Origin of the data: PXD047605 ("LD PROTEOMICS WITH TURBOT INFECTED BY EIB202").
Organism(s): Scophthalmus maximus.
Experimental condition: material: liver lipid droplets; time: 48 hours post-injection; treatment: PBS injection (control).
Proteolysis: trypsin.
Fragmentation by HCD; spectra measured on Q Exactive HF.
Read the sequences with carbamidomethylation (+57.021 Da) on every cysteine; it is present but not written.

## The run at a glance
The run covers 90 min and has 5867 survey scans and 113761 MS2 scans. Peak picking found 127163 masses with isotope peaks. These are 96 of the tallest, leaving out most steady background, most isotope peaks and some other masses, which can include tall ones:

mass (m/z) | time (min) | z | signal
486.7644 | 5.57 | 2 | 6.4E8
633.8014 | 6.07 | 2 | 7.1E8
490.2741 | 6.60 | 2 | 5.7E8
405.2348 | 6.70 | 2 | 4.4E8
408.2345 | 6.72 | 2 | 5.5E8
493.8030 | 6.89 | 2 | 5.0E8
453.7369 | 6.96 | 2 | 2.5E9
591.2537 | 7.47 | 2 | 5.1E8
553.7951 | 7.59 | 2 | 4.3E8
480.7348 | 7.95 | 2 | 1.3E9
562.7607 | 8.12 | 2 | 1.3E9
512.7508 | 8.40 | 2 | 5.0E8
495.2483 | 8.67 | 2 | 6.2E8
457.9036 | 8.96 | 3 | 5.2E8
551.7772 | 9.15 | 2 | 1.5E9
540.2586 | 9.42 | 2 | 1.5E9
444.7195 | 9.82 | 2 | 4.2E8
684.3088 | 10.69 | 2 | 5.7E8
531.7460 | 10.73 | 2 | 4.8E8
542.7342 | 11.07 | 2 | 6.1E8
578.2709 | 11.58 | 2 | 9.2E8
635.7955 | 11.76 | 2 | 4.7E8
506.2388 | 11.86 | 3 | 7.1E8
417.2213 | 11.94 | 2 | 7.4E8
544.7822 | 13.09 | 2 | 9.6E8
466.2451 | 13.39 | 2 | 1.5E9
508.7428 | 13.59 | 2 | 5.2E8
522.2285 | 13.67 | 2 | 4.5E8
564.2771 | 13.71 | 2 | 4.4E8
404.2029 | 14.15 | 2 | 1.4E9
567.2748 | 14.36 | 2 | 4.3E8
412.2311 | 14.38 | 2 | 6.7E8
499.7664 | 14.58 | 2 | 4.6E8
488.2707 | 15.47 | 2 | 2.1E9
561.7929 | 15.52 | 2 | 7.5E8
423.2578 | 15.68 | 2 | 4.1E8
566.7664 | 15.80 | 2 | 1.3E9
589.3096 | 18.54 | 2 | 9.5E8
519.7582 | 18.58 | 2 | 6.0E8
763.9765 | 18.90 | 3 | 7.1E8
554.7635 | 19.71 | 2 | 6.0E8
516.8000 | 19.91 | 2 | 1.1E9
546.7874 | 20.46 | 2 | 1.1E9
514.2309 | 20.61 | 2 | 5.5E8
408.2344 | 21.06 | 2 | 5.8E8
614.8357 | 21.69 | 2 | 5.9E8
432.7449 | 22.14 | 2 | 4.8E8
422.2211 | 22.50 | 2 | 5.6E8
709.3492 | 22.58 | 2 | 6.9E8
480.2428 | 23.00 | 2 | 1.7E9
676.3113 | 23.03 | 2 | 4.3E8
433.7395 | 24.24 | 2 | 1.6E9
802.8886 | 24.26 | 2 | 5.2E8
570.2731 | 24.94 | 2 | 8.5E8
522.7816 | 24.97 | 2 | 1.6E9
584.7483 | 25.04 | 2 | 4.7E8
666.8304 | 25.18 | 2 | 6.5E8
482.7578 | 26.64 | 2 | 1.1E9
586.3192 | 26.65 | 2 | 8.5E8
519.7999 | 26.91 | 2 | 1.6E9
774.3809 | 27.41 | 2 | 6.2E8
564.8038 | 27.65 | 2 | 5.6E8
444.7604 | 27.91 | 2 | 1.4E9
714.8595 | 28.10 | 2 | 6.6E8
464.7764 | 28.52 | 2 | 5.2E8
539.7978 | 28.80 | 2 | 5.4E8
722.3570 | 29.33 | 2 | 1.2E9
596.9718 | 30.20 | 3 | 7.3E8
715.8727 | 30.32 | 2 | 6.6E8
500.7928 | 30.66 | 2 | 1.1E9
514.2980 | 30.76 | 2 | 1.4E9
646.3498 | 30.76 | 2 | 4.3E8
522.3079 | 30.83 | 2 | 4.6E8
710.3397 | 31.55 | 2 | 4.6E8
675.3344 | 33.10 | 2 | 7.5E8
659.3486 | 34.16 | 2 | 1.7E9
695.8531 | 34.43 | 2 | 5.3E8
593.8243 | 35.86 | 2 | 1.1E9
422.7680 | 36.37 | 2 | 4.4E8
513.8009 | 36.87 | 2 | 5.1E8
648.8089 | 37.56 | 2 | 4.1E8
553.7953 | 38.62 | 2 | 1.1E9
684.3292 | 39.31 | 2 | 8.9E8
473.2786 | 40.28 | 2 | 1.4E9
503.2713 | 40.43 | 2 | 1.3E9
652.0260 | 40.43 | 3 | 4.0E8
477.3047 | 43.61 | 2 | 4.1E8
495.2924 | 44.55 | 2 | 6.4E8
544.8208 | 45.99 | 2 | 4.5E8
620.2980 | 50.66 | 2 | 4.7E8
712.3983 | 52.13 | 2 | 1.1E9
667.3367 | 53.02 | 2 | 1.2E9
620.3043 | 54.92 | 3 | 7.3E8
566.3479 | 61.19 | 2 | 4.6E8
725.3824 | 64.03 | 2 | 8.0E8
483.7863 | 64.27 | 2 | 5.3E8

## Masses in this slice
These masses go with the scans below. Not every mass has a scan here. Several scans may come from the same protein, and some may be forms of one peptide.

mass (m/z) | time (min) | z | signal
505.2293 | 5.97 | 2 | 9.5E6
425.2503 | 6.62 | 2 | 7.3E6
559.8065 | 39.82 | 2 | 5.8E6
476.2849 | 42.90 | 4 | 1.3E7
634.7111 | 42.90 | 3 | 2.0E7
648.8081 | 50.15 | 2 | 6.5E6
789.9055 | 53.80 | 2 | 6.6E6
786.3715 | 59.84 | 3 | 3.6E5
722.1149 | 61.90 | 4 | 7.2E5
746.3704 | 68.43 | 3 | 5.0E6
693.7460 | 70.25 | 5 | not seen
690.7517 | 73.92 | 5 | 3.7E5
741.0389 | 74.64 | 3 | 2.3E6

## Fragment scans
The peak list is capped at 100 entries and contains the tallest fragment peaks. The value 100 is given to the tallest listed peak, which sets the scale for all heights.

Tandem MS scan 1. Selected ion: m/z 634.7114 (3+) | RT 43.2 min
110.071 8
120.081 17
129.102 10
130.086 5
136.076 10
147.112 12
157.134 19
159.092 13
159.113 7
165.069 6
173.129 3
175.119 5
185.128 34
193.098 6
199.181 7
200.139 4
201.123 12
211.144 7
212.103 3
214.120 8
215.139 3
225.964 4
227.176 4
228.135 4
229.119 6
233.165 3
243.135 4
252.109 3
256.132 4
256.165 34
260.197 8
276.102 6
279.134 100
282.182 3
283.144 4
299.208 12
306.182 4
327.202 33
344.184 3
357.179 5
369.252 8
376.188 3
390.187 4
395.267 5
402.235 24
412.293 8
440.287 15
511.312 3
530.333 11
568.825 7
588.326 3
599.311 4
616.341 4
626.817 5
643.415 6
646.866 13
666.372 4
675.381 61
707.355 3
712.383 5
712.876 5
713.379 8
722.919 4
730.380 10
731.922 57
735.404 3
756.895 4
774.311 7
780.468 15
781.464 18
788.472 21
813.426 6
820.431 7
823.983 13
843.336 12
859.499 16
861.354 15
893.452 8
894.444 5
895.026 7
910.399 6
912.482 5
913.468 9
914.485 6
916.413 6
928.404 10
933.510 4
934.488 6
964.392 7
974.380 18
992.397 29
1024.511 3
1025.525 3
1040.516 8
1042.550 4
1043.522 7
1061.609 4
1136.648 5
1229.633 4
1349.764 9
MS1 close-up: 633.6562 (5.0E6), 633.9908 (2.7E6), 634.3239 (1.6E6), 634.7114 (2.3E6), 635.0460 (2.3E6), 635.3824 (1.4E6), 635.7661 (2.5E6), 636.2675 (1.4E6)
Annotated peaks:
147.112 y1 +K
402.235 y4 +PGT
530.333 y5 +K
643.415 y6 +I
780.468 y7 +H
511.312 y9++ +QI
1136.648 y10 +D
568.825 y10++
646.866 y12++ +GV
1349.764 y13 +G
675.381 y13++
731.922 y14++ +L
788.472 y15++ +I
823.983 y16++ +A
859.499 y17++ +A
895.026 y18++ +A
185.128 b2 +LA
256.165 b3 +A
327.202 b4 +A
440.287 b5 +I
129.102 y1-H2O
130.086 y1-NH3
666.372 y13-H2O++
722.919 y14-H2O++
157.134 a2
299.208 a4
412.293 a5
199.181 internal IL-CO
214.120 internal AAA
227.176 internal IL
228.135 internal LGG
357.179 internal DQI
369.252 internal AAIL
110.071 H immonium
Best hit: LAAAILGGVDQIHIKPGTK, 0.99
Source protein: rRNA 2'-O-methyltransferase fibrillarin (SMAX5B_013702, A0A2U9AZU2)

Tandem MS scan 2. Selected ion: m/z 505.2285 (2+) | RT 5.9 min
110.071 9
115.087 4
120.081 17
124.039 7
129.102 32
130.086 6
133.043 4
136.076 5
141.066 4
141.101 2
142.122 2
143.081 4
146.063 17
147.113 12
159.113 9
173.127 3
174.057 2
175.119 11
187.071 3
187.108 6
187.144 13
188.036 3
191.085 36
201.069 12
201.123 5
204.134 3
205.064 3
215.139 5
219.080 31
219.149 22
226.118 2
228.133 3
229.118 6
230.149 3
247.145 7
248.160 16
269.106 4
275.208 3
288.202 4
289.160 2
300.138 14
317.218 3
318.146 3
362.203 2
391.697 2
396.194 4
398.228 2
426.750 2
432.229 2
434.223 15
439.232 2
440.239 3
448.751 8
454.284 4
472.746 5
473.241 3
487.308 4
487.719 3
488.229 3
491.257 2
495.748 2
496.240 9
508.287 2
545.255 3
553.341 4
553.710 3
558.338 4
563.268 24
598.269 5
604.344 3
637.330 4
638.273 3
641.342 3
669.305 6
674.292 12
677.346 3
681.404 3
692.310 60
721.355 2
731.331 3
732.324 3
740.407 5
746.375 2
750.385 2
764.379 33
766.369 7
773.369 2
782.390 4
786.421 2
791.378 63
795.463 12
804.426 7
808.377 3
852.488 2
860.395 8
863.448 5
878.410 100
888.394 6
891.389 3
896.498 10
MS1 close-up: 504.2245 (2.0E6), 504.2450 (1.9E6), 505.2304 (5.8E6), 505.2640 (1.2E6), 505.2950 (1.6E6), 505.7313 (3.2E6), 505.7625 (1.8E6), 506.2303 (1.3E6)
Annotated peaks:
147.113 y1 +K
248.160 y2 +T
434.223 y4 +GE
563.268 y5 +E
692.310 y6 +E
791.378 y7 +V
396.194 y7++
878.410 y8 +S
219.080 b2 +MS
318.146 b3 +V
129.102 y1-H2O
130.086 y1-NH3
230.149 y2-H2O
545.255 y5-H2O
773.369 y7-H2O
860.395 y8-H2O
201.069 b2-H2O
300.138 b3-H2O
191.085 a2
159.113 internal SV-CO
187.071 internal EG
187.108 internal SV
201.123 internal VE-CO
229.118 internal VE
Best hit: MSVEEGETK, 0.99
Source protein: rRNA 2'-O-methyltransferase fibrillarin (SMAX5B_013702, A0A2U9AZU2)

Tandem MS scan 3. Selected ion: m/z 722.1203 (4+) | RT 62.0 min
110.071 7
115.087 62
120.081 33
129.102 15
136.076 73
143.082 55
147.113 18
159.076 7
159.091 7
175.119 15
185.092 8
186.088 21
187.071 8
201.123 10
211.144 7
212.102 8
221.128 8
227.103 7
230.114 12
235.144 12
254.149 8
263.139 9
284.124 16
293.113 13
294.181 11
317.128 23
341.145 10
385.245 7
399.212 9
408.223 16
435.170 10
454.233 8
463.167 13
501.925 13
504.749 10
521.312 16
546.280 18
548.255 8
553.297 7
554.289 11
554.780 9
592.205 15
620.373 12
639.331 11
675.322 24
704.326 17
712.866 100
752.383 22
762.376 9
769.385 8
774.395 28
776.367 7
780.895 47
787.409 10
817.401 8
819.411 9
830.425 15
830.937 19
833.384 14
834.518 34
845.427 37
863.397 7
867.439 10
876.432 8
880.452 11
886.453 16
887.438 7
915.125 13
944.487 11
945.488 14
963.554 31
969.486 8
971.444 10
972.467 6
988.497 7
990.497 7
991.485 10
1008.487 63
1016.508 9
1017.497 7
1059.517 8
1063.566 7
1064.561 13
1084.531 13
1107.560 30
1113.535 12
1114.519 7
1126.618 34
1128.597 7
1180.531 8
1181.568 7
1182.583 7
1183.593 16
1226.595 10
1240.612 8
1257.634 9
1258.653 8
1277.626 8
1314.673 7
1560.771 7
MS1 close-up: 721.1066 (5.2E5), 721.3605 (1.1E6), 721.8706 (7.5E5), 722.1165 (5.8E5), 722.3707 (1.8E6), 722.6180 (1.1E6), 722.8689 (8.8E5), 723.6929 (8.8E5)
Annotated peaks:
175.119 y1 +R
399.212 y3 +SH
546.280 y4 +F
774.395 y6 +VE
845.427 y7 +A
1008.487 y8 +Y
504.749 y8++
1107.560 y9 +V
554.289 y9++
639.331 y11++ +GL
752.383 y13++ +PE
501.925 y13+++
1560.771 y14 +G
780.895 y14++
830.425 y15++ +V
944.487 y17++ +DI
915.125 y26+++
143.082 b2 +AA
230.114 b3 +S
675.322 b8
1113.535 b12
1226.595 b13 +I
990.497 y8-H2O
1240.612 y23-H2O++
212.102 b3-H2O
548.255 b12-H2O++
115.087 a2
159.076 internal AS
187.071 internal EG
201.123 internal TV
227.103 internal PE
235.144 internal VY-CO
254.149 internal VGP
263.139 internal VY
284.124 internal GPE
341.145 internal GPEG
110.071 H immonium
120.081 F immonium
136.076 Y immonium
Best hit: AASGTTVSHVSDIVGPEGLVYAVEFSHR, 0.99
Source protein: rRNA 2'-O-methyltransferase fibrillarin (SMAX5B_013702, A0A2U9AZU2)

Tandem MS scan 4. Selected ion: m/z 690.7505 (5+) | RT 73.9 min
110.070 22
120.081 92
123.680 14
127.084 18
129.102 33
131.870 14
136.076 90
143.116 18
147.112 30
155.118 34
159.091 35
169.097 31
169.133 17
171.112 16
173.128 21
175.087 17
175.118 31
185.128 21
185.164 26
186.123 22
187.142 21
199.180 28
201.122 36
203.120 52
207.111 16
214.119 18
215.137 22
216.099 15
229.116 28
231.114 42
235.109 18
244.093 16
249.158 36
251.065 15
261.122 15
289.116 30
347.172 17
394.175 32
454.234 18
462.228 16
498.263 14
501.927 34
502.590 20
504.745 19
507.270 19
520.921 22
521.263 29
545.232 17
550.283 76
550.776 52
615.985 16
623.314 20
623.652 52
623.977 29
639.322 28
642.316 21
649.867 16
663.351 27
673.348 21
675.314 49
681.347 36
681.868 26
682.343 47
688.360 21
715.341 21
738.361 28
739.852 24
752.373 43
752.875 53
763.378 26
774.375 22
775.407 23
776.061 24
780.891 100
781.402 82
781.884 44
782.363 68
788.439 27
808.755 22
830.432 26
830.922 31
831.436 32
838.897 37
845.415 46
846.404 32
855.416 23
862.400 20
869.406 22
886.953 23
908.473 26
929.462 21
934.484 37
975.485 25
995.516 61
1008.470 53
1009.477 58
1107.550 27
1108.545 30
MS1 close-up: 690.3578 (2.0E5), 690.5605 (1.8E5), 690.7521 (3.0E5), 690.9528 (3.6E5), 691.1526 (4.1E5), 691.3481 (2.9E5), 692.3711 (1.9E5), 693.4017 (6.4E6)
Annotated peaks:
175.118 y1 +R
675.314 y5
774.375 y6 +V
845.415 y7 +A
1008.470 y8 +Y
504.745 y8++
1107.550 y9 +V
639.322 y11++ +GL
752.373 y13++ +PE
501.927 y13+++
780.891 y14++ +G
520.921 y14+++
830.432 y15++ +V
886.953 y16++ +I
231.114 b2 +VM
394.175 b3 +Y
507.270 b4 +L
781.402 b16++
838.897 b17++ +D
688.360 b7-H2O
203.120 a2
110.070 H immonium
120.081 F immonium
136.076 Y immonium
752.875 y13++ iso1
1009.477 y8 iso1
1108.545 y9 iso1
Best hit: VMYLGAASGTTVSHVSDIVGPEGLVYAVEFSHR as its M+1 isotope, 0.90
Source protein: rRNA 2'-O-methyltransferase fibrillarin (SMAX5B_013702, A0A2U9AZU2)

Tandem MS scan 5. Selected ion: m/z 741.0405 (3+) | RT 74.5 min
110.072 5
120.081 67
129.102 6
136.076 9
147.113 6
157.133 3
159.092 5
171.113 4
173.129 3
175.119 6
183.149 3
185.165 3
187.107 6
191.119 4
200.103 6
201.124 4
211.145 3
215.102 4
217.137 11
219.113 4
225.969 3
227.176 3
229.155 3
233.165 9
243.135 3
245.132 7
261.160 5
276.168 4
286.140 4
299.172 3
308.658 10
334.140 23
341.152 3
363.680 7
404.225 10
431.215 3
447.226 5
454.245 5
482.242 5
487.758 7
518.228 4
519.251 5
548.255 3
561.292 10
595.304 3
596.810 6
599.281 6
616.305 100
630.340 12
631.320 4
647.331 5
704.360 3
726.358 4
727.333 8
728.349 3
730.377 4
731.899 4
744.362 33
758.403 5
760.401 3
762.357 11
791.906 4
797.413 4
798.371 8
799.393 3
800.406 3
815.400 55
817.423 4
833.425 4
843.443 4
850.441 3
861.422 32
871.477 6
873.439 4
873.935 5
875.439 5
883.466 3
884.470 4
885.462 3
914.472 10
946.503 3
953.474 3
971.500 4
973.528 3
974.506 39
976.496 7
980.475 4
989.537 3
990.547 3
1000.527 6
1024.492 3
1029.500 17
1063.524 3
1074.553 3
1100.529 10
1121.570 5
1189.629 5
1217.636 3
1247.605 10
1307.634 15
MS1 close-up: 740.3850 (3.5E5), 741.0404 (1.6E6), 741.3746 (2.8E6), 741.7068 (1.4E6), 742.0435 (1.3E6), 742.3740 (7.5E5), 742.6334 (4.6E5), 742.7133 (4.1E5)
Annotated peaks:
175.119 y1 +R
276.168 y2 +T
404.225 y3 +Q
519.251 y4 +D
616.305 y5 +P
308.658 y5++
744.362 y6 +Q
815.400 y7 +A
914.472 y8 +V
1029.500 y9 +D
1100.529 y10 +A
1247.605 y11 +F
730.377 y13++ +VI
245.132 b2 +ML
548.255 b5 +VGM[+15.9949]
647.331 b6 +V
762.357 b7 +D
861.422 b8 +V
974.506 b9 +I
1121.570 b10 +F
1307.634 b12 +AD
599.281 y5-NH3
726.358 y6-H2O
727.333 y6-NH3
363.680 y6-H2O++
798.371 y7-NH3
980.475 y18-NH3++
217.137 a2
833.425 a8
171.113 internal VA
187.107 internal VD-CO
191.119 internal FA-CO
200.103 internal AQ
215.102 internal VD
219.113 internal FA
233.165 internal IF-CO
261.160 internal IF
286.140 internal ADV
299.172 internal VAQ
334.140 internal FAD
447.226 internal IFAD
120.081 F immonium
Best hit: MLVGM[+15.9949]VDVIFADVAQPDQTR, 0.95
Source protein: rRNA 2'-O-methyltransferase fibrillarin (SMAX5B_013702, A0A2U9AZU2)

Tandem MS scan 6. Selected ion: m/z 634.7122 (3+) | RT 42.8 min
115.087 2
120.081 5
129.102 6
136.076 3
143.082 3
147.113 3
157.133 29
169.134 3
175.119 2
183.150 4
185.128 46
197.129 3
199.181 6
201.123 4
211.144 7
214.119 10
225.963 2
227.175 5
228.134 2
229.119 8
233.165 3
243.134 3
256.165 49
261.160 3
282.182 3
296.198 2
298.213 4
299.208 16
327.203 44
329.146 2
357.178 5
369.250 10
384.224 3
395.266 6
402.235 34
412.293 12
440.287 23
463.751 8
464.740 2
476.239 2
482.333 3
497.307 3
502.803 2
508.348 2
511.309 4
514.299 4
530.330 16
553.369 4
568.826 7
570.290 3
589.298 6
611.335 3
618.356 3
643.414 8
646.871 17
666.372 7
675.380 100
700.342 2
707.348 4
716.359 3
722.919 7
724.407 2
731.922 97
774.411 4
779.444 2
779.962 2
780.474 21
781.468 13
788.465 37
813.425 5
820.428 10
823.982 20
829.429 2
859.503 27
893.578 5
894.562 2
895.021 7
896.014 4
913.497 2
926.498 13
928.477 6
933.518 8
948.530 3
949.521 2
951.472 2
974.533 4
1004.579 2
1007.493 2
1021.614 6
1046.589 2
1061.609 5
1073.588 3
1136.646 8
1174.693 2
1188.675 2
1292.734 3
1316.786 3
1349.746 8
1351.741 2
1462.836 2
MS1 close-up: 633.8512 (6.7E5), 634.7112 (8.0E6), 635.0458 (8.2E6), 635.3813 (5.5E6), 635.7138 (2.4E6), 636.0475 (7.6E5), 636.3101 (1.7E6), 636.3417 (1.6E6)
The same precursor as scan 1 and at about the same time. The peaks in common include scan 1's y12++, y13, y13++, y14++, y15++, y16++, y17++ and y18++.
Annotated peaks:
147.113 y1 +K
402.235 y4 +PGT
530.330 y5 +K
643.414 y6 +I
780.474 y7 +H
1021.614 y9 +QI
511.309 y9++
1136.646 y10 +D
568.826 y10++
618.356 y11++ +V
1292.734 y12 +G
646.871 y12++
1349.746 y13 +G
675.380 y13++
1462.836 y14 +L
731.922 y14++
788.465 y15++ +I
823.982 y16++ +A
859.503 y17++ +A
895.021 y18++ +A
185.128 b2 +LA
256.165 b3 +A
327.203 b4 +A
440.287 b5 +I
553.369 b6 +L
129.102 y1-H2O
384.224 y4-H2O
502.803 y9-NH3++
666.372 y13-H2O++
722.919 y14-H2O++
157.133 a2
299.208 a4
412.293 a5
115.087 internal AA-CO
143.082 internal AA
199.181 internal IL-CO
214.119 internal AAA
227.175 internal IL
228.134 internal LGG
298.213 internal AIL
329.146 internal GGVD
357.178 internal DQI
369.250 internal AAIL
Best hit: LAAAILGGVDQIHIKPGTK, 0.99
Source protein: rRNA 2'-O-methyltransferase fibrillarin (SMAX5B_013702, A0A2U9AZU2)

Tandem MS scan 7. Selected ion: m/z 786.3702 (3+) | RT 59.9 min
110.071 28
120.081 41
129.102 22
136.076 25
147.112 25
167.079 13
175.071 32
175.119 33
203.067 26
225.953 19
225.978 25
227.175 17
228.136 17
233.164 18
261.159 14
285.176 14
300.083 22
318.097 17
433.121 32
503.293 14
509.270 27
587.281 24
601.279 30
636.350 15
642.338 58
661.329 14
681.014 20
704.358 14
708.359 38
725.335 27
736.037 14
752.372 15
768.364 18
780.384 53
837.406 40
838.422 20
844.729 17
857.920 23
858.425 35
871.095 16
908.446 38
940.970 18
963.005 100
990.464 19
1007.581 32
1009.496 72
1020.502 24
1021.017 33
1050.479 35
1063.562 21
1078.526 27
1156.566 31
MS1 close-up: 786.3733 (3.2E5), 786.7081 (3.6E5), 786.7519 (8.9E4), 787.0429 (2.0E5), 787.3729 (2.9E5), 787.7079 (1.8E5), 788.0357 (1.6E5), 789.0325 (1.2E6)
Annotated peaks: -
Best hit: unidentified

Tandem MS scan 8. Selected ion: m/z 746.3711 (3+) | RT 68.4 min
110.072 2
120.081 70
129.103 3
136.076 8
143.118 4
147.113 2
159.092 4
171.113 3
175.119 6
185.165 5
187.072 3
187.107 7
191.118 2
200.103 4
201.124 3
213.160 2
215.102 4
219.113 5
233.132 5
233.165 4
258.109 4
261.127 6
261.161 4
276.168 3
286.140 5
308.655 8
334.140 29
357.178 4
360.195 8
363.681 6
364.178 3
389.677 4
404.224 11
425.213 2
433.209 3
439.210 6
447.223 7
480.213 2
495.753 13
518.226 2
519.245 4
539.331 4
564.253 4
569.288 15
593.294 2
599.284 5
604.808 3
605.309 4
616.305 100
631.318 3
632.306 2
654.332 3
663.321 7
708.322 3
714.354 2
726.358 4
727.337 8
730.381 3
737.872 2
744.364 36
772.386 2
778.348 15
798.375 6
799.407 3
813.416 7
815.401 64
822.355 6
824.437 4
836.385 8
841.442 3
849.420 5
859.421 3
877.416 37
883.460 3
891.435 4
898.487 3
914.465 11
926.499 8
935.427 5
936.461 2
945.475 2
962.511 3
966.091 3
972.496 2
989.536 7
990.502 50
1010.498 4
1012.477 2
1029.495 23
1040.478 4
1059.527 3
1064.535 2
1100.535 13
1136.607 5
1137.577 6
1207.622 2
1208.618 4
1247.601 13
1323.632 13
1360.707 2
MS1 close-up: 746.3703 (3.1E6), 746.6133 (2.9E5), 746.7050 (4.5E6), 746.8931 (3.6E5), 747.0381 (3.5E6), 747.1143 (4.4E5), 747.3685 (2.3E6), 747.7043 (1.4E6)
Against scan 5, the neutral mass is about 15.99 Da heavier. Shared peaks include scan 5's y5++, y6, y7, y8, y9, y10, y11 and y13++. Moved by the same mass: that scan's b2 to 261.127, b5 to 564.253, b6 to 663.321, b7 to 778.348, b8 to 877.416.
Annotated peaks:
175.119 y1 +R
276.168 y2 +T
404.224 y3 +Q
616.305 y5 +PD
308.655 y5++
744.364 y6 +Q
815.401 y7 +A
914.465 y8 +V
1029.495 y9 +D
1100.535 y10 +A
1247.601 y11 +F
730.381 y13++ +VI
261.127 b2 +M[+15.9949]L
360.195 b3 +V
564.253 b5 +GM[+15.9949]
663.321 b6 +V
778.348 b7 +D
877.416 b8 +V
990.502 b9 +I
1137.577 b10 +F
1323.632 b12 +AD
599.284 y5-NH3
726.358 y6-H2O
727.337 y6-NH3
363.681 y6-H2O++
798.375 y7-NH3
1012.477 y9-NH3
714.354 b7-CH4SO
813.416 b8-CH4SO
926.499 b9-CH4SO
972.496 b9-H2O
233.132 a2
849.420 a8
962.511 a9
143.118 internal VA-CO
171.113 internal VA
185.165 internal LV-CO
187.107 internal VD-CO
191.118 internal FA-CO
200.103 internal AQ
213.160 internal LV
215.102 internal VD
219.113 internal FA
233.165 internal IF-CO
261.161 internal IF
286.140 internal ADV
334.140 internal FAD
433.209 internal FADV
447.223 internal IFAD
120.081 F immonium
Best hit: M[+15.9949]LVGM[+15.9949]VDVIFADVAQPDQTR, 0.99
Source protein: rRNA 2'-O-methyltransferase fibrillarin (SMAX5B_013702, A0A2U9AZU2)
Likely interfering peptide: DAAVFPIQVEFTR/2 at m/z 746.89, with b2 187.072, b3 258.109, b4 357.178, y8 989.536, y9 1136.607

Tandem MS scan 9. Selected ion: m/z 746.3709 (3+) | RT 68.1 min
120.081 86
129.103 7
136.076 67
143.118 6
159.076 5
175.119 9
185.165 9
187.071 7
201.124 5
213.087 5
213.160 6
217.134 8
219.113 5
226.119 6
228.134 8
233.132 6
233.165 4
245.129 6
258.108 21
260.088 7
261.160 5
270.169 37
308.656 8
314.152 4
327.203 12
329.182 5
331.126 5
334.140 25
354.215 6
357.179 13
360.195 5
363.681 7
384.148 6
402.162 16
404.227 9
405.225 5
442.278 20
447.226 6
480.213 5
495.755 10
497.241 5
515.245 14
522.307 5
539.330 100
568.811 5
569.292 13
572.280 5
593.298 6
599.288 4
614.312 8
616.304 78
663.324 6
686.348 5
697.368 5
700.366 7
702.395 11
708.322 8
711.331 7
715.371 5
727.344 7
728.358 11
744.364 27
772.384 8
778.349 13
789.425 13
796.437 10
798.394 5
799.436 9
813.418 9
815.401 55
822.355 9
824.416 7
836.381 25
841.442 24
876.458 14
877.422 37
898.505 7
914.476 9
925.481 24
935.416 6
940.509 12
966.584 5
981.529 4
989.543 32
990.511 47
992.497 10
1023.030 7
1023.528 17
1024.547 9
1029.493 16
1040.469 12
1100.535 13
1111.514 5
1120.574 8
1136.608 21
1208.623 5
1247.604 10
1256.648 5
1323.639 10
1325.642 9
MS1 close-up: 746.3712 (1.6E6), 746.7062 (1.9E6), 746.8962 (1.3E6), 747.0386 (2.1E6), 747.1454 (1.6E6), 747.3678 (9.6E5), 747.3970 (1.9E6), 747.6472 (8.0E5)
Same precursor as scan 8 and at about the same time. Recurring here: scan 8's y5, y5++, y6, y7, y8, y9, y10 and y11.
Annotated peaks:
175.119 y1 +R
404.227 y3 +QT
616.304 y5 +PD
308.656 y5++
744.364 y6 +Q
815.401 y7 +A
914.476 y8 +V
1029.493 y9 +D
515.245 y9++
1100.535 y10 +A
1247.604 y11 +F
360.195 b3 +M[+15.9949]LV
663.324 b6 +GM[+15.9949]V
778.349 b7 +D
877.422 b8 +V
990.511 b9 +I
1208.623 b11 +FA
1323.639 b12 +D
599.288 y5-NH3
727.344 y6-NH3
363.681 y6-H2O++
813.418 b8-CH4SO
233.132 a2
334.140 internal FAD
447.226 internal IFAD
120.081 F immonium
Best hit: M[+15.9949]LVGM[+15.9949]VDVIFADVAQPDQTR, 0.99
Source protein: rRNA 2'-O-methyltransferase fibrillarin (SMAX5B_013702, A0A2U9AZU2)
Likely interfering peptide: DAAVFPIQVEFTR/2 at m/z 746.89, with b2 187.071, b3 258.108, b4 357.179, y8 989.543, y9 1136.608

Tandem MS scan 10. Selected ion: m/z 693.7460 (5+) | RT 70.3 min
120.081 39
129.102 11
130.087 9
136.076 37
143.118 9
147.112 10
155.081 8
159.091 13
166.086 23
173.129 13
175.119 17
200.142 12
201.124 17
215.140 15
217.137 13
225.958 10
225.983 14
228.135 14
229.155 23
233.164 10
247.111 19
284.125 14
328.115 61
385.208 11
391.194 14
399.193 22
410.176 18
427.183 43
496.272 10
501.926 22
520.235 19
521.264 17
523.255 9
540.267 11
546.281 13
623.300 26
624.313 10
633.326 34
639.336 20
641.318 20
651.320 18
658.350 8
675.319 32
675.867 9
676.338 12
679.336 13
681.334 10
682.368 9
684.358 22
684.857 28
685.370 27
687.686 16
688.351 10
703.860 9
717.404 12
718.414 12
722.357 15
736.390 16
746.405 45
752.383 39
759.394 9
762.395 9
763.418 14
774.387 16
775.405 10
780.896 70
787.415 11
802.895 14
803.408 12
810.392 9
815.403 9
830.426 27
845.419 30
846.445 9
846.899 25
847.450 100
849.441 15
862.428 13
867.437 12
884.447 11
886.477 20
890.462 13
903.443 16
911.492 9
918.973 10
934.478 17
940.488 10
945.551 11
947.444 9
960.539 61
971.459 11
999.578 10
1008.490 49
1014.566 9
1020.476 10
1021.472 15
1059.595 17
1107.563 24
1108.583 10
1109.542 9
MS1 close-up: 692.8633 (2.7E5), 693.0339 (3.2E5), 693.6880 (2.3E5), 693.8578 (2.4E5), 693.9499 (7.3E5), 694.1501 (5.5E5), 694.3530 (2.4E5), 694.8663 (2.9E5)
Relative to scan 3, this peptide measures about 579.24 Da heavier. The peaks in common include scan 3's y7, y8, y9, y11++, y13++, y13+++, y14++ and y15++.
Annotated peaks:
175.119 y1 +R
546.281 y4 +FSH
675.319 y5 +E
774.387 y6 +V
845.419 y7 +A
1008.490 y8 +Y
1107.563 y9 +V
639.336 y11++ +GL
703.860 y12++ +E
752.383 y13++ +P
501.926 y13+++
780.896 y14++ +G
830.426 y15++ +V
247.111 b2 +VM[+15.9949]
410.176 b3 +Y
523.255 b4 +L
651.320 b6 +GA
722.357 b7 +A
846.899 b17++
903.443 b18++ +I
284.125 internal GPE
385.208 internal DIVG
120.081 F immonium
136.076 Y immonium
Best hit: VM[+15.9949]YLGAASGTTVSHVSDIVGPEGLVYAVEFSHR, 0.99
Source protein: rRNA 2'-O-methyltransferase fibrillarin (SMAX5B_013702, A0A2U9AZU2)

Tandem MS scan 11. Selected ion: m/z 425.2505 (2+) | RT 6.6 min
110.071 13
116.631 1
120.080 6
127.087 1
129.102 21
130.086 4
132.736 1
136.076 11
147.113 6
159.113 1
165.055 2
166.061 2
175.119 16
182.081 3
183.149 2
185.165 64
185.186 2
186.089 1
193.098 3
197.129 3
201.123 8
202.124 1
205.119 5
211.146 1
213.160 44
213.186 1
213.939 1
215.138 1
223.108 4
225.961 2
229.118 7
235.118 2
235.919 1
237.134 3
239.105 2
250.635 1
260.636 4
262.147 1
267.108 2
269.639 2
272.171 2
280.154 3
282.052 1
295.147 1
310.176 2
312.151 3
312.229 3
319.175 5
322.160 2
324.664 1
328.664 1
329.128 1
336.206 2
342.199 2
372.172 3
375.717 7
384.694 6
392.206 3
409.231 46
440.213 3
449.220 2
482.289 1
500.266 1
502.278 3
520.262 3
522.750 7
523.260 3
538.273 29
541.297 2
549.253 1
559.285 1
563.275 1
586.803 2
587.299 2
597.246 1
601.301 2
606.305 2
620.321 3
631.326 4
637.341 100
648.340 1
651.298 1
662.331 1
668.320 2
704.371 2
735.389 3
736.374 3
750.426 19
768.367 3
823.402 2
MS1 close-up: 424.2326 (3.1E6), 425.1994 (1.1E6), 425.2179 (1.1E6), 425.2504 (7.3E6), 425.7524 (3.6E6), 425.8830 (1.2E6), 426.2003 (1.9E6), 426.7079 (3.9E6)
Annotated peaks:
175.119 y1 +R
409.231 y3 +PH
538.273 y4 +E
269.639 y4++
637.341 y5 +V
319.175 y5++
750.426 y6 +L
375.717 y6++
213.160 b2 +VL
312.229 b3 +V
392.206 y3-NH3
520.262 y4-H2O
260.636 y4-H2O++
620.321 y5-NH3
185.165 a2
201.123 internal VE-CO
229.118 internal VE
235.118 internal PH
110.071 H immonium
202.124 internal VE-CO iso1
Best hit: VLVEPHR, 0.95
Source protein: rRNA 2'-O-methyltransferase fibrillarin (SMAX5B_013702, A0A2U9AZU2)

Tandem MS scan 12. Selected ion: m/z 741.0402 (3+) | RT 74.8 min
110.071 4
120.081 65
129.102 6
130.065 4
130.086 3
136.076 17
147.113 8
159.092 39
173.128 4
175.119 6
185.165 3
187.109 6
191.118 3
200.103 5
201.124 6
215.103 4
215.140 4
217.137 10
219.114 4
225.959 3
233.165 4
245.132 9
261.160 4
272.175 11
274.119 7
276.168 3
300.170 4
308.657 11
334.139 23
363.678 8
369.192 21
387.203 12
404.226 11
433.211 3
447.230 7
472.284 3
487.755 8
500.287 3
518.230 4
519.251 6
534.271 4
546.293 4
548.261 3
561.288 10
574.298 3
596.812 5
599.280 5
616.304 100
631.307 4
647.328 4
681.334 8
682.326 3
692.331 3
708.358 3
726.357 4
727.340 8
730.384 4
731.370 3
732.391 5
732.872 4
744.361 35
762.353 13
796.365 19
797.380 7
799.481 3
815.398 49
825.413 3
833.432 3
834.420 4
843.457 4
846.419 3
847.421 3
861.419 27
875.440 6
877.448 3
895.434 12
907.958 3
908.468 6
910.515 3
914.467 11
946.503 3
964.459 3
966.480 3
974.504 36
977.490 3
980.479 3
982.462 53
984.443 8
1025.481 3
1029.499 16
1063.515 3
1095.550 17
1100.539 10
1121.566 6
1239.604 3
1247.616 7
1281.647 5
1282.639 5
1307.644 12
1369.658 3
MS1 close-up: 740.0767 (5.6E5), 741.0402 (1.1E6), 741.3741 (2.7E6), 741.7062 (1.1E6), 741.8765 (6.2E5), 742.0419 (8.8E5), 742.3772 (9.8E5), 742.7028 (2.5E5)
The same precursor as scan 5 and at about the same time. The peaks in common include that scan's y5++, y6, y7, y8, y9, y10, y11 and y13++.
Annotated peaks:
175.119 y1 +R
276.168 y2 +T
404.226 y3 +Q
519.251 y4 +D
616.304 y5 +P
308.657 y5++
744.361 y6 +Q
815.398 y7 +A
914.467 y8 +V
1029.499 y9 +D
1100.539 y10 +A
1247.616 y11 +F
730.384 y13++ +VI
245.132 b2 +ML
548.261 b5 +VGM[+15.9949]
647.328 b6 +V
762.353 b7 +D
861.419 b8 +V
974.504 b9 +I
1121.566 b10 +F
1307.644 b12 +AD
387.203 y3-NH3
599.280 y5-NH3
726.357 y6-H2O
727.340 y6-NH3
363.678 y6-H2O++
797.380 y7-H2O
980.479 y18-NH3++
217.137 a2
833.432 a8
187.109 internal VD-CO
191.118 internal FA-CO
200.103 internal AQ
215.103 internal VD
219.114 internal FA
233.165 internal IF-CO
261.160 internal IF
334.139 internal FAD
433.211 internal FADV
120.081 F immonium
Best hit: MLVGM[+15.9949]VDVIFADVAQPDQTR, 0.98
Source protein: rRNA 2'-O-methyltransferase fibrillarin (SMAX5B_013702, A0A2U9AZU2)

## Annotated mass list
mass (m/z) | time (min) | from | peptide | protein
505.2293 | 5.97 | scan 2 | MSVEEGETK | rRNA 2'-O-methyltransferase fibrillarin (A0A2U9AZU2)
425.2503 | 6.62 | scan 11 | VLVEPHR | rRNA 2'-O-methyltransferase fibrillarin (A0A2U9AZU2)
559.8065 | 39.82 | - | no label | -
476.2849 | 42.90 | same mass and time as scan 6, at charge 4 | LAAAILGGVDQIHIKPGTK | rRNA 2'-O-methyltransferase fibrillarin (A0A2U9AZU2)
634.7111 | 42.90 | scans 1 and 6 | LAAAILGGVDQIHIKPGTK | rRNA 2'-O-methyltransferase fibrillarin (A0A2U9AZU2)
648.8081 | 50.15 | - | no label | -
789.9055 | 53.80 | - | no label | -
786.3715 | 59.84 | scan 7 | no label | -
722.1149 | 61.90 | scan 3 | AASGTTVSHVSDIVGPEGLVYAVEFSHR | rRNA 2'-O-methyltransferase fibrillarin (A0A2U9AZU2)
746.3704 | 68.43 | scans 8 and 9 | M[+15.9949]LVGM[+15.9949]VDVIFADVAQPDQTR | rRNA 2'-O-methyltransferase fibrillarin (A0A2U9AZU2)
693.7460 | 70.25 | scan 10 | VM[+15.9949]YLGAASGTTVSHVSDIVGPEGLVYAVEFSHR | rRNA 2'-O-methyltransferase fibrillarin (A0A2U9AZU2)
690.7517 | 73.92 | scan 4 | VMYLGAASGTTVSHVSDIVGPEGLVYAVEFSHR as its M+1 isotope | rRNA 2'-O-methyltransferase fibrillarin (A0A2U9AZU2)
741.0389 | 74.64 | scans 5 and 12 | MLVGM[+15.9949]VDVIFADVAQPDQTR | rRNA 2'-O-methyltransferase fibrillarin (A0A2U9AZU2)

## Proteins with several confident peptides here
- Scans 1, 2, 3, 4, 5, 6, 8, 9, 10, 11 and 12: 6 peptides of rRNA 2'-O-methyltransferase fibrillarin (SMAX5B_013702, A0A2U9AZU2). These scans cover residues 594-600, 631-639, 652-703 and 733-752 of its 829 residues.